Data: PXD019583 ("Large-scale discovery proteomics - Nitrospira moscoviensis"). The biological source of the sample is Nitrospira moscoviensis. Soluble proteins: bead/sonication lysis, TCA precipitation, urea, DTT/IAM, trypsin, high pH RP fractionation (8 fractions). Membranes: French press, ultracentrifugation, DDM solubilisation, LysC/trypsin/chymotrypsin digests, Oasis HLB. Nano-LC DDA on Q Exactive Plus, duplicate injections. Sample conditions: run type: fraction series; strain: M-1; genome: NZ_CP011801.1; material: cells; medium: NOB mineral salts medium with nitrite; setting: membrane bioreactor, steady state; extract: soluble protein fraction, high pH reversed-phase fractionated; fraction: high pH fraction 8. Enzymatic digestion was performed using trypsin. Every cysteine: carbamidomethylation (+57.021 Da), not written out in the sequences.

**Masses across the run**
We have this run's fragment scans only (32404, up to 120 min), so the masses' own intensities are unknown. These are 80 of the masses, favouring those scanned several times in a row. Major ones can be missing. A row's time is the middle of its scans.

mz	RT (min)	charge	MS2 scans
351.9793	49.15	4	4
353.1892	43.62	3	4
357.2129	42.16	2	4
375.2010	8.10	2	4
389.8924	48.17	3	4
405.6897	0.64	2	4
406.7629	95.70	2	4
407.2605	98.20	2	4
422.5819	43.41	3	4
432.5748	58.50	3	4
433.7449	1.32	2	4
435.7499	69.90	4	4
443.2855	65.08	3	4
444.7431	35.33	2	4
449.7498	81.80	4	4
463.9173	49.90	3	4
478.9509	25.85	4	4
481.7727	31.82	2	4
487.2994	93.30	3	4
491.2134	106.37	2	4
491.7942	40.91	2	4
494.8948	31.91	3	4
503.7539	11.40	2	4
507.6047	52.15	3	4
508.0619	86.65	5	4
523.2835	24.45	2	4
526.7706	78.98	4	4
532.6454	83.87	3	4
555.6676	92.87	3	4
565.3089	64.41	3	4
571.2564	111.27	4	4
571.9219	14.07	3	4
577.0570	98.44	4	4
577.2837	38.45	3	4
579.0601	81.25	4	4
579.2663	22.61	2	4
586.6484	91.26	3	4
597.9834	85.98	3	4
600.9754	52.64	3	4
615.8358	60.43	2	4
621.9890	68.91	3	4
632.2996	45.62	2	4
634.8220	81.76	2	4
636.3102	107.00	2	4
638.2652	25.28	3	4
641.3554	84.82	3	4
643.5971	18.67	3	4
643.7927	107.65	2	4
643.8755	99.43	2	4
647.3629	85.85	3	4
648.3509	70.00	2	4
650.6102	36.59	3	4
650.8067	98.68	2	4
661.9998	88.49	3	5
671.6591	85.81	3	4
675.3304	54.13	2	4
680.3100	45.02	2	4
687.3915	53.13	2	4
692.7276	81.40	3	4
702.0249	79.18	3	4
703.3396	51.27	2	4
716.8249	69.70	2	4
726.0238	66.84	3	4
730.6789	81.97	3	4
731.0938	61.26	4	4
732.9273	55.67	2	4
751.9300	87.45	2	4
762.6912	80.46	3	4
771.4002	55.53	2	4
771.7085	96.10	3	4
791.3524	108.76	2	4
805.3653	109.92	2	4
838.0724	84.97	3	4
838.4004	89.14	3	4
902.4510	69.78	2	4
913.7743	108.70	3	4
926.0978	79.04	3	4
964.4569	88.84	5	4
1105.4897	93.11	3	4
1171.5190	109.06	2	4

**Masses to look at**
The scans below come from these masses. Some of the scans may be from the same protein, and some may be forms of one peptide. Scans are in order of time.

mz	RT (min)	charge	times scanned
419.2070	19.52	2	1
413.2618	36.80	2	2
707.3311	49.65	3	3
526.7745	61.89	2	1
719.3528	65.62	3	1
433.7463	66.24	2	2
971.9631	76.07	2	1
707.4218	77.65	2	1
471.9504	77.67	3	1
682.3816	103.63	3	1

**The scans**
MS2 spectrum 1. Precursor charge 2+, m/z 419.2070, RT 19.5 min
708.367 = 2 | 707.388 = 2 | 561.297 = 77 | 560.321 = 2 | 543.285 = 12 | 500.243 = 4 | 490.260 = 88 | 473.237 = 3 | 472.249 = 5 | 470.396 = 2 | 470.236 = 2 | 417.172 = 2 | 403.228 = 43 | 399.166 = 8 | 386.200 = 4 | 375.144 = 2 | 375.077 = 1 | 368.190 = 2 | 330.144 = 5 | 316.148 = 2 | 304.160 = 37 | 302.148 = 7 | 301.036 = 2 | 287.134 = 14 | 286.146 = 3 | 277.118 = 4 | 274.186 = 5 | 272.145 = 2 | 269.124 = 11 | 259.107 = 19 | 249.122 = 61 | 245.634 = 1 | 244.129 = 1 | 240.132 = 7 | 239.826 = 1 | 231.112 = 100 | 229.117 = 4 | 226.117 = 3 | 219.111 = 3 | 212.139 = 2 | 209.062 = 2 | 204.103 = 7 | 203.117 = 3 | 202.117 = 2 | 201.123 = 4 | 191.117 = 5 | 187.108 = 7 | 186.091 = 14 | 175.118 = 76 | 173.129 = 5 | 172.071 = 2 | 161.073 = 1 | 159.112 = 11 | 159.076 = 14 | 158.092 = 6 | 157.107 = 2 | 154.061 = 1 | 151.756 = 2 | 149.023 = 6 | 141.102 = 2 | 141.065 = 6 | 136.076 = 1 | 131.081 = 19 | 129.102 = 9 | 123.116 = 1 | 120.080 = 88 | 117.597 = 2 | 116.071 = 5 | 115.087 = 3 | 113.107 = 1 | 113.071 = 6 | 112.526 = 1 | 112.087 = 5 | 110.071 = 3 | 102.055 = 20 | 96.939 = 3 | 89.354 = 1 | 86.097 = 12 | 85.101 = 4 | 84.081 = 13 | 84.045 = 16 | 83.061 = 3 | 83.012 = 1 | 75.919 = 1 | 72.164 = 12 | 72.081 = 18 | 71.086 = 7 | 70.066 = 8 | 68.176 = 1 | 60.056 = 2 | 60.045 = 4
Assigned peaks: 60.045 [immonium S], 72.081 [immonium V], 84.045 [immonium E-H2O], 102.055 [a1], 112.087 [immonium R-NH3], 120.080 [immonium F], 131.081 [AS-CO internal], 141.065 [AS-H2O internal], 157.107 [y1-H2O], 158.092 [y1-NH3], 159.076 [AS internal], 159.112 [SV-CO internal], 175.118 [y1], 187.108 [SV internal], 191.117 [FA-CO internal], 201.123 [VE-CO internal], 219.111 [FA internal], 229.117 [VE internal], 245.634 [y4++], 249.122 [a2], 259.107 [b2-H2O], 272.145 [y5-H2O++], 277.118 [b2], 286.146 [y2-H2O], 287.134 [y2-NH3], 304.160 [y2], 316.148 [SVE internal], 330.144 [b3-H2O], 386.200 [y3-NH3], 403.228 [y3], 417.172 [b4-H2O], 472.249 [y4-H2O], 473.237 [y4-NH3], 490.260 [y4], 543.285 [y5-H2O], 561.297 [y5], 708.367 [y6]
Candidate: EFASVER 0.99
Source protein: Glutamine--fructose-6-phosphate aminotransferase [isomerizing] (glmS, A0A0K2GGT3)

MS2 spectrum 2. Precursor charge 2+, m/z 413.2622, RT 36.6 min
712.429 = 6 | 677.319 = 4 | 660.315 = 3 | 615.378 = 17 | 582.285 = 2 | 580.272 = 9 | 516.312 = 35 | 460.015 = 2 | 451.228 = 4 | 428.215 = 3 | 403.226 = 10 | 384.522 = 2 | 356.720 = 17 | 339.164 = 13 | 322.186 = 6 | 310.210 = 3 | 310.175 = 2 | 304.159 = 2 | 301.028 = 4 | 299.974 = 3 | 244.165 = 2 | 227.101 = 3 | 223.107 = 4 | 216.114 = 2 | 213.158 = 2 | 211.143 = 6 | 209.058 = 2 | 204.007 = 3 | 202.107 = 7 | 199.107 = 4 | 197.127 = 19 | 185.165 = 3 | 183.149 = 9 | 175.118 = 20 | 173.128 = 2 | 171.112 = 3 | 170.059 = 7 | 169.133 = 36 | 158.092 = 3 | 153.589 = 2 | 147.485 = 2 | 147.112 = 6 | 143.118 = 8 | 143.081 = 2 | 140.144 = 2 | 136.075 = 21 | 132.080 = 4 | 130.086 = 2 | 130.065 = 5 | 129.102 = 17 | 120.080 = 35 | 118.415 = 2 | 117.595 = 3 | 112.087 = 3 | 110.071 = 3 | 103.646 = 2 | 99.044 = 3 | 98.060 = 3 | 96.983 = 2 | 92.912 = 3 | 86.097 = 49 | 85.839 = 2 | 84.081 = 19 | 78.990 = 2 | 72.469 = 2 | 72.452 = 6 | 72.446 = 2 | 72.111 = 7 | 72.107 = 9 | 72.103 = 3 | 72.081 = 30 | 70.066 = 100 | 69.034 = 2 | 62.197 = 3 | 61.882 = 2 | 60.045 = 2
Assigned peaks: 70.066 [immonium P], 72.081 [immonium V], 86.097 [immonium L/I], 112.087 [immonium R-NH3], 158.092 [y1-NH3], 169.133 [PV-CO internal], 175.118 [y1], 183.149 [a2], 185.165 [VL-CO internal], 197.127 [PV internal], 211.143 [b2], 213.158 [VL internal], 304.159 [y2], 310.210 [b3], 356.720 [y6++], 403.226 [y3], 516.312 [y4], 615.378 [y5], 712.429 [y6]
Candidate: LPVLVER 0.65 / IPVLVER 0.35
The sequence fits with Ile and with Leu.
Source protein: Glutamine--fructose-6-phosphate aminotransferase [isomerizing] (glmS, A0A0K2GGT3)

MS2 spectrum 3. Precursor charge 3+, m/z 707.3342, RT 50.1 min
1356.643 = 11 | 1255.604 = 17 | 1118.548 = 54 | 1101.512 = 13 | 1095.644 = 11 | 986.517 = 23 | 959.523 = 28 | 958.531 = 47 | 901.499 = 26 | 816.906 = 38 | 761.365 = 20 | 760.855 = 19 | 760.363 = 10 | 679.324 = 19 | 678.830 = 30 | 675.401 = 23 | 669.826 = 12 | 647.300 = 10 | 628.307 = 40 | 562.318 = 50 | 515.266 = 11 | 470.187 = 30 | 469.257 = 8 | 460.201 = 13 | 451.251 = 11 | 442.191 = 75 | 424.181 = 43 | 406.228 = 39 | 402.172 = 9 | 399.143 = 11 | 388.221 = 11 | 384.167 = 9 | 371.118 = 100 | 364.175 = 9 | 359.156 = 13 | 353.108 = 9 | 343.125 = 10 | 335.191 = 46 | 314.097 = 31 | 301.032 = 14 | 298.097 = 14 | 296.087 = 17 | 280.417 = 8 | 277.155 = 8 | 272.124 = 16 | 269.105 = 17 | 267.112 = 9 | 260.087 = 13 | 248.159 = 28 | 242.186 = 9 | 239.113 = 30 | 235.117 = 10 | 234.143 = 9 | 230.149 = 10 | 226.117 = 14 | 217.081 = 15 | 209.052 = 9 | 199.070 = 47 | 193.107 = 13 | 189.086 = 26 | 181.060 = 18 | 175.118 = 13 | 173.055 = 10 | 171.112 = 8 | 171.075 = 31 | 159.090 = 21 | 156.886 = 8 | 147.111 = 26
Assigned peaks: 147.111 [y1], 171.112 [IG internal], 173.055 [DG internal], 189.086 [a2], 199.070 [b2-H2O], 217.081 [b2], 230.149 [y2-H2O], 239.113 [TH internal], 248.159 [y2], 260.087 [SDG internal], 272.124 [DGV internal], 277.155 [LY internal], 298.097 [HC internal], 314.097 [b3-H2O], 335.191 [y3], 359.156 [SDGV internal], 371.118 [b4-H2O], 388.221 [y4-H2O], 399.143 [THC internal], 406.228 [y4], 451.251 [y9++], 470.187 [b5-H2O], 562.318 [y6], 628.307 [y12++], 669.826 [y13-H2O++], 675.401 [y7], 678.830 [y13++], 760.363 [y14++], 816.906 [y15++], 901.499 [y9], 1101.512 [y11-NH3], 1118.548 [y11], 1255.604 [y12], 1356.643 [y13]
Candidate: ESDGVLYTHCGPEIGVASTK 0.99
Source protein: Glutamine--fructose-6-phosphate aminotransferase [isomerizing] (glmS, A0A0K2GGT3)

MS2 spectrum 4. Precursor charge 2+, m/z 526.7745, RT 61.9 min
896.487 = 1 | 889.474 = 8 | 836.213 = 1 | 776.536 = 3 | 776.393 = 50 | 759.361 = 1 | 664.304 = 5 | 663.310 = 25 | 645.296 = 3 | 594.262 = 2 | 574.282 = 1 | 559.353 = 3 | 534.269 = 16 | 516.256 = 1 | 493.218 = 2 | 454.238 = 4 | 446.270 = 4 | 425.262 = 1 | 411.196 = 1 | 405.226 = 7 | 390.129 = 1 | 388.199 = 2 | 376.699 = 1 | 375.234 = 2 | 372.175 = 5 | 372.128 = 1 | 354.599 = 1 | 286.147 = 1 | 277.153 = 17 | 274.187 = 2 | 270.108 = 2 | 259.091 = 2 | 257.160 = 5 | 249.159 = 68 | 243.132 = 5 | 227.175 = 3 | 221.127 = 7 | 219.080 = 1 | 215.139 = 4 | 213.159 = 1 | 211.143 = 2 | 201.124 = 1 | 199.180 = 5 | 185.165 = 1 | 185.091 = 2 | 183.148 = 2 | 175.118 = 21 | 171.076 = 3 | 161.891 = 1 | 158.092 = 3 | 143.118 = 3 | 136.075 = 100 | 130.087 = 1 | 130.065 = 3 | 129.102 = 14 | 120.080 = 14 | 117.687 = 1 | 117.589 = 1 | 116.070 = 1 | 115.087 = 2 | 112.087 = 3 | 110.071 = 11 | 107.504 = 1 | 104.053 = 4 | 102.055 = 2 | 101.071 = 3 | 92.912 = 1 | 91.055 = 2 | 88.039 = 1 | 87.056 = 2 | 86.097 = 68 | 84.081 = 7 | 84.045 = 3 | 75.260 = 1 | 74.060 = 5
Assigned peaks: 84.045 [immonium E-H2O], 86.097 [immonium L/I], 102.055 [immonium E], 104.053 [immonium M], 112.087 [immonium R-NH3], 136.075 [immonium Y], 158.092 [y1-NH3], 175.118 [y1], 199.180 [LL-CO internal], 215.139 [LE-CO internal], 227.175 [LL internal], 243.132 [LE internal], 249.159 [a2], 257.160 [y2-NH3], 259.091 [EE internal], 274.187 [y2], 277.153 [b2], 372.175 [LEE internal], 388.199 [y3-NH3], 390.129 [EEM internal], 405.226 [y3], 516.256 [y4-H2O], 534.269 [y4], 645.296 [y5-H2O], 663.310 [y5], 759.361 [y6-NH3], 776.393 [y6], 889.474 [y7]
Candidate: YLLEEMVR 0.99
Source protein: Glutamine--fructose-6-phosphate aminotransferase [isomerizing] (glmS, A0A0K2GGT3)

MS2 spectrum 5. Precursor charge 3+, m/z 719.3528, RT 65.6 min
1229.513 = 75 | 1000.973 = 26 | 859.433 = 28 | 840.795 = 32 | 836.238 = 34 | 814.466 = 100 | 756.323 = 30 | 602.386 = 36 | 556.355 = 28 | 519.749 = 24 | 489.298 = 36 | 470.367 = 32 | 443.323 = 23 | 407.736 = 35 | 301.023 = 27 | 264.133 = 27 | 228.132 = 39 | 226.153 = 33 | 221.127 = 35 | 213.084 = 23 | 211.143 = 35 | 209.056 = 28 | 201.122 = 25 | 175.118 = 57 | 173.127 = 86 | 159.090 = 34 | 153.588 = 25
Assigned peaks: 201.122 [y2-NH3], 407.736 [y8++], 489.298 [y5], 602.386 [y6], 756.323 [b6], 814.466 [y8], 1229.513 [b11]
Candidate: GRYSYETGEADLPDIGLTAK 0.90
Source protein: Glutamine--fructose-6-phosphate aminotransferase [isomerizing] (glmS, A0A0K2GGT3)

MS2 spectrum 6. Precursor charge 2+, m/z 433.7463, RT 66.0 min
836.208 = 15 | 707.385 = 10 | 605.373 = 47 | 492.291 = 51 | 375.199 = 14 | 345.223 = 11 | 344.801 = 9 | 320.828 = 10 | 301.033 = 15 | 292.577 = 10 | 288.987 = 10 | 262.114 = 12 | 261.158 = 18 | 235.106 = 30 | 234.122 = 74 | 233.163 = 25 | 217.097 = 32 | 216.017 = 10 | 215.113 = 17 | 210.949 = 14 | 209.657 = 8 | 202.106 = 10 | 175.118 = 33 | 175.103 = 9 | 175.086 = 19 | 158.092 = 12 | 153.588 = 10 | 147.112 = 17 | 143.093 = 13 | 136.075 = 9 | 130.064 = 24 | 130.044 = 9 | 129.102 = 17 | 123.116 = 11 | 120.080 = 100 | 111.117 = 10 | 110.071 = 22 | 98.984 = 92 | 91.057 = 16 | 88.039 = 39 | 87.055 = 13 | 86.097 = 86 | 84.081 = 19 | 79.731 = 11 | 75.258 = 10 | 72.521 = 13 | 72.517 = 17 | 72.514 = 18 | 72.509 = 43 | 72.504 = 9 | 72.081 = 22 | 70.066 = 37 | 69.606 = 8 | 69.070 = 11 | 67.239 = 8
Assigned peaks: 86.097 [immonium L/I], 87.055 [a1], 120.080 [immonium F], 158.092 [y1-NH3], 175.118 [y1], 215.113 [y2-NH3], 234.122 [a2], 262.114 [b2], 345.223 [y3], 375.199 [b3], 492.291 [y4], 605.373 [y5]
Candidate: NFLFLGR 0.98
Source protein: Glutamine--fructose-6-phosphate aminotransferase [isomerizing] (glmS, A0A0K2GGT3)

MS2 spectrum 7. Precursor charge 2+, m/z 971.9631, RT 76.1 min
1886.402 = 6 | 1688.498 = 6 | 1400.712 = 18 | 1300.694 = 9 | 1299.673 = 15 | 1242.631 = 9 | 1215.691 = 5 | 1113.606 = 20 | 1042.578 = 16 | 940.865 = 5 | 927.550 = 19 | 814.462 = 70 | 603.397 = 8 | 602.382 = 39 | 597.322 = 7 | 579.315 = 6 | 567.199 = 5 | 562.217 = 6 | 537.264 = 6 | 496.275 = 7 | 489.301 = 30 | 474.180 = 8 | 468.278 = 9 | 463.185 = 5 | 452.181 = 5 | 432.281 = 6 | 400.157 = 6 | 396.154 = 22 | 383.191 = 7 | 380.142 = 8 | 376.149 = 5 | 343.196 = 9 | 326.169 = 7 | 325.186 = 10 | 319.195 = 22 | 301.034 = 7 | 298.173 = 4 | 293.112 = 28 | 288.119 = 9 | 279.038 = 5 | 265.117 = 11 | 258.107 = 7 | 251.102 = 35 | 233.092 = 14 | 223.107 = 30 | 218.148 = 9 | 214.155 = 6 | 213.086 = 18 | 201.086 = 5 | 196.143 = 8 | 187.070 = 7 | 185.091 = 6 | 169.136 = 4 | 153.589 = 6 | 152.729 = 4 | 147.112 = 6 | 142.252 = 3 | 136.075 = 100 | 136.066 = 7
Against scan 5, the neutral mass is about 213.12 Da lighter. The peaks in common include scan 5's y5, y6 and y8.
Assigned peaks: 136.075 [immonium Y], 147.112 [y1], 185.091 [PD-CO internal], 187.070 [GE internal], 201.086 [EA internal], 213.086 [PD internal], 218.148 [y2], 223.107 [a2], 233.092 [b2-H2O], 251.102 [b2], 258.107 [GEA internal], 265.117 [YE-CO internal], 288.119 [ETG internal], 293.112 [YE internal], 319.195 [y3], 326.169 [DLP internal], 343.196 [GLTA internal], 380.142 [SYE internal], 383.191 [PDIG internal], 396.154 [b3-H2O], 432.281 [y4], 489.301 [y5], 496.275 [PDIGL internal], 597.322 [PDIGLT internal], 602.382 [y6], 814.462 [y8], 927.550 [y9], 1042.578 [y10], 1113.606 [y11], 1299.673 [y13], 1400.712 [y14]
Candidate: YSYETGEADLPDIGLTAK 0.99
Source protein: Glutamine--fructose-6-phosphate aminotransferase [isomerizing] (glmS, A0A0K2GGT3)

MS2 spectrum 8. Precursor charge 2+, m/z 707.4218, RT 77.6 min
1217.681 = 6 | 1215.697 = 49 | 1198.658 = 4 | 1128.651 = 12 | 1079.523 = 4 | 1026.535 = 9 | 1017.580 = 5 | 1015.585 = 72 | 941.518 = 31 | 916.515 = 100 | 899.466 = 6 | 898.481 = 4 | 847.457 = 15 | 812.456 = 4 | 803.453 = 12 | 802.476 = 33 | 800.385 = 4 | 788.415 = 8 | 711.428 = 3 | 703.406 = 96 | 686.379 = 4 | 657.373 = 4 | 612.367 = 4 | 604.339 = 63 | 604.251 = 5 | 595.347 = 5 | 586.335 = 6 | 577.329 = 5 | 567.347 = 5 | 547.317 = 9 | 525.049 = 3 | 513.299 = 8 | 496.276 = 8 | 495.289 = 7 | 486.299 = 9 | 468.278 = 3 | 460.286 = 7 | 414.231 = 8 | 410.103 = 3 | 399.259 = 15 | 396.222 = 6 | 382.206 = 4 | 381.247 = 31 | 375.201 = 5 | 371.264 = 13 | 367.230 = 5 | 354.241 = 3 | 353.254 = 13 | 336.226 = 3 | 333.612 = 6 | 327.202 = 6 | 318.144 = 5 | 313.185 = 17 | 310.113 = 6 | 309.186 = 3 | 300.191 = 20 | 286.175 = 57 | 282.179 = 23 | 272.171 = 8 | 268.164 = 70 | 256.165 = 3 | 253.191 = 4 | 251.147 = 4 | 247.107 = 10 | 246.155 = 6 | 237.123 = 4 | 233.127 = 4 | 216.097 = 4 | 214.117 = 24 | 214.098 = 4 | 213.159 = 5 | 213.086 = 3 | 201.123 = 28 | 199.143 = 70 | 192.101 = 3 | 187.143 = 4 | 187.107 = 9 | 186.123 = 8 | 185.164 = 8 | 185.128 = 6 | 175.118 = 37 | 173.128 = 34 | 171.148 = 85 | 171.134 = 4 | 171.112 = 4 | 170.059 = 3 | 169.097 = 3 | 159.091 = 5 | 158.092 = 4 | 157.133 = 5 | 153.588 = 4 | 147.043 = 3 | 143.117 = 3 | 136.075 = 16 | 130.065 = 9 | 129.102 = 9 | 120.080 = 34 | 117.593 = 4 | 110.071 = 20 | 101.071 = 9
Assigned peaks: 157.133 [LA-CO internal], 158.092 [y1-NH3], 169.097 [VS-H2O internal], 171.148 [a2], 173.128 [SI-CO internal], 175.118 [y1], 185.128 [LA internal], 185.164 [IV-CO internal], 186.123 [VN-CO internal], 187.107 [VS internal], 199.143 [b2], 201.123 [SI internal], 213.159 [IV internal], 214.117 [VN internal], 246.155 [y2], 256.165 [VVG internal], 268.164 [b3-H2O], 282.179 [VSI-H2O internal], 286.175 [b3], 300.191 [VSI internal], 313.185 [VNV internal], 327.202 [IVN internal], 371.264 [a4], 381.247 [b4-H2O], 399.259 [b4], 414.231 [SIVN internal], 460.286 [y4], 547.317 [y5], 595.347 [b6-NH3], 604.339 [y6], 612.367 [b6], 686.379 [y7-NH3], 703.406 [y7], 802.476 [y8], 916.515 [y9], 1015.585 [y10], 1215.697 [y12]
Candidate: VVSIVNVVGSTLAR 0.99
Source protein: Glutamine--fructose-6-phosphate aminotransferase [isomerizing] (glmS, A0A0K2GGT3)

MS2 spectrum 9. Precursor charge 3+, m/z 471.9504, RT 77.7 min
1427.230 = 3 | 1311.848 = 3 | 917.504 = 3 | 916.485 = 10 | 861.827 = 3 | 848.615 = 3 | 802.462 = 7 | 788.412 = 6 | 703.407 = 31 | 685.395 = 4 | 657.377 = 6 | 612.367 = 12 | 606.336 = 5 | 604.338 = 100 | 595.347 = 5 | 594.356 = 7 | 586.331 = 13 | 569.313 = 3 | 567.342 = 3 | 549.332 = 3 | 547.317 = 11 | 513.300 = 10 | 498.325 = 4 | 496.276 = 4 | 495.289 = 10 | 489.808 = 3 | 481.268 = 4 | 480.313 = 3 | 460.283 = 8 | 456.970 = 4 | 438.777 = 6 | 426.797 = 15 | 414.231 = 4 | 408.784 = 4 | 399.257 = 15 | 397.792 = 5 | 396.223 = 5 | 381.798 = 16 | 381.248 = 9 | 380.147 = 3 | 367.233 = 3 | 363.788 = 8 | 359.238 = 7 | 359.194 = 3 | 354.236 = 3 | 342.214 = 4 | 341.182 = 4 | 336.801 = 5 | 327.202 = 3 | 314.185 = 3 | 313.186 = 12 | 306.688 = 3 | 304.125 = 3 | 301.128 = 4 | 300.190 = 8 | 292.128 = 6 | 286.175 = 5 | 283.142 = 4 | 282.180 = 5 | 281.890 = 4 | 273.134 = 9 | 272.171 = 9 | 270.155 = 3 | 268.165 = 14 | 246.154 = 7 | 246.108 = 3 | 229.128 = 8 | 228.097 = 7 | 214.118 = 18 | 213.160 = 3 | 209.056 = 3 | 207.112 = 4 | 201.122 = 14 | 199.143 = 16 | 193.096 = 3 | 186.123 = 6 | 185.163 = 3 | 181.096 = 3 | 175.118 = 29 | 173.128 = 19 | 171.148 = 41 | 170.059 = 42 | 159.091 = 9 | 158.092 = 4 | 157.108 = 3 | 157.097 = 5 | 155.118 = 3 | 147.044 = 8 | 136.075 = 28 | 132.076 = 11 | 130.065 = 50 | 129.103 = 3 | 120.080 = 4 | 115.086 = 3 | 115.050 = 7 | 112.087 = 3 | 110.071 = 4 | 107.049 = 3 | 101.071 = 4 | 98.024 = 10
The same neutral mass as scan 8, at another charge and at about the same time. Shared peaks include scan 8's b4, b6, y1, y2, y4, y5, y6 and y7.
Assigned peaks: 112.087 [immonium R-NH3], 157.108 [y1-H2O], 158.092 [y1-NH3], 171.148 [a2], 175.118 [y1], 199.143 [b2], 228.097 [GST-H2O internal], 229.128 [y2-NH3], 246.108 [GST internal], 246.154 [y2], 268.165 [b3-H2O], 282.180 [VSI-H2O internal], 286.175 [b3], 300.190 [VSI internal], 313.186 [VNV internal], 327.202 [IVN internal], 342.214 [y3-NH3], 359.238 [y3], 381.248 [b4-H2O], 399.257 [b4], 414.231 [SIVN internal], 460.283 [y4], 480.313 [b5-H2O], 498.325 [b5], 547.317 [y5], 586.331 [y6-H2O], 594.356 [b6-H2O], 595.347 [b6-NH3], 604.338 [y6], 612.367 [b6], 685.395 [y7-H2O], 703.407 [y7]
Candidate: VVSIVNVVGSTLAR 0.99
Source protein: Glutamine--fructose-6-phosphate aminotransferase [isomerizing] (glmS, A0A0K2GGT3)

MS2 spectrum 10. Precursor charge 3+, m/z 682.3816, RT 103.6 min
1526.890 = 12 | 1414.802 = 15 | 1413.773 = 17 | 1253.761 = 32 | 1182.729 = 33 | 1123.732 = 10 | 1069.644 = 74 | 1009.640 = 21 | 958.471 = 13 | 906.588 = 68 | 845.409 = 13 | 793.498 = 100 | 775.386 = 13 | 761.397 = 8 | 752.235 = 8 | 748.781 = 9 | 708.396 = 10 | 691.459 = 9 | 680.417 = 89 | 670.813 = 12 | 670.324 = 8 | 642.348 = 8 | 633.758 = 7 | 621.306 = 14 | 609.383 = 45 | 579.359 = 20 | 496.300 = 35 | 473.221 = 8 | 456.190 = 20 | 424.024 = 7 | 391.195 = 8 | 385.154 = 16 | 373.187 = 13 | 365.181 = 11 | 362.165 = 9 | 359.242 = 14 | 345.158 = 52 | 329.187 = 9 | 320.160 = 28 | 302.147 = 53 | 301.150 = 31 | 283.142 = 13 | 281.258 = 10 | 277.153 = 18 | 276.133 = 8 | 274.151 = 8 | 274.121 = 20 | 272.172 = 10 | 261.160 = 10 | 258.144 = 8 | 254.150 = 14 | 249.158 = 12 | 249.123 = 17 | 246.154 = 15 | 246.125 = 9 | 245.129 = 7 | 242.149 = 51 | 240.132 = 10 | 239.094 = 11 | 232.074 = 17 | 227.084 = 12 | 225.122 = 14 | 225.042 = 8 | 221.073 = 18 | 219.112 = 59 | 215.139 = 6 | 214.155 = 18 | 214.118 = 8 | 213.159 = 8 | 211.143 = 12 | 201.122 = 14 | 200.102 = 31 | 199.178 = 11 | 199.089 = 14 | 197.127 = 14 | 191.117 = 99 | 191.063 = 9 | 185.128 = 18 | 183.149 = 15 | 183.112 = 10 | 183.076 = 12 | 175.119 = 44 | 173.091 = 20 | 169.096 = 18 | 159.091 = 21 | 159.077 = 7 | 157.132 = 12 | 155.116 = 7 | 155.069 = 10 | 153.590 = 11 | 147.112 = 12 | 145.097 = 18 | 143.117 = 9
Assigned peaks: 145.097 [TA-CO internal], 157.132 [AL-CO internal], 173.091 [TA internal], 175.119 [y1], 185.128 [AL internal], 191.117 [a2], 200.102 [AQ internal], 214.155 [QL-CO internal], 219.112 [b2], 232.074 [CA internal], 242.149 [QL internal], 246.125 [LC-CO internal], 246.154 [y2], 249.123 [FT internal], 249.158 [LY-CO internal], 274.121 [LC internal], 277.153 [LY internal], 283.142 [TAQ-H2O internal], 301.150 [TAQ internal], 302.147 [b3-H2O], 320.160 [b3], 345.158 [LCA internal], 359.242 [y3], 373.187 [b4-H2O], 391.195 [b4], 496.300 [y4], 609.383 [y5], 680.417 [y6], 793.498 [y7], 845.409 [b8-H2O], 906.588 [y8], 958.471 [b9-H2O], 1069.644 [y9], 1182.729 [y10], 1253.761 [y11], 1526.890 [y13]
Candidate: AFTAQLCALYLLALHLAR 0.99
Source protein: Glutamine--fructose-6-phosphate aminotransferase [isomerizing] (glmS, A0A0K2GGT3)

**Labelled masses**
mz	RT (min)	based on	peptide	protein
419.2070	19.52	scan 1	EFASVER	glmS
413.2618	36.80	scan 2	LPVLVER (I or L uncertain)	glmS
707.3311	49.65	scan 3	ESDGVLYTHCGPEIGVASTK	glmS
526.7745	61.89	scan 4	YLLEEMVR	glmS
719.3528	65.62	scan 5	GRYSYETGEADLPDIGLTAK	glmS
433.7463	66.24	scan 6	NFLFLGR	glmS
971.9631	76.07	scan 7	YSYETGEADLPDIGLTAK	glmS
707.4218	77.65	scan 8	VVSIVNVVGSTLAR	glmS
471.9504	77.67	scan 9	VVSIVNVVGSTLAR	glmS
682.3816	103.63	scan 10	AFTAQLCALYLLALHLAR	glmS

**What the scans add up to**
- Scans 1, 2, 3, 4, 5, 6, 7, 8, 9 and 10: 9 peptides of Glutamine--fructose-6-phosphate aminotransferase [isomerizing] (glmS, A0A0K2GGT3). These scans cover residues 269-295, 313-320, 370-421, 441-447 and 467-473 of its 609 residues.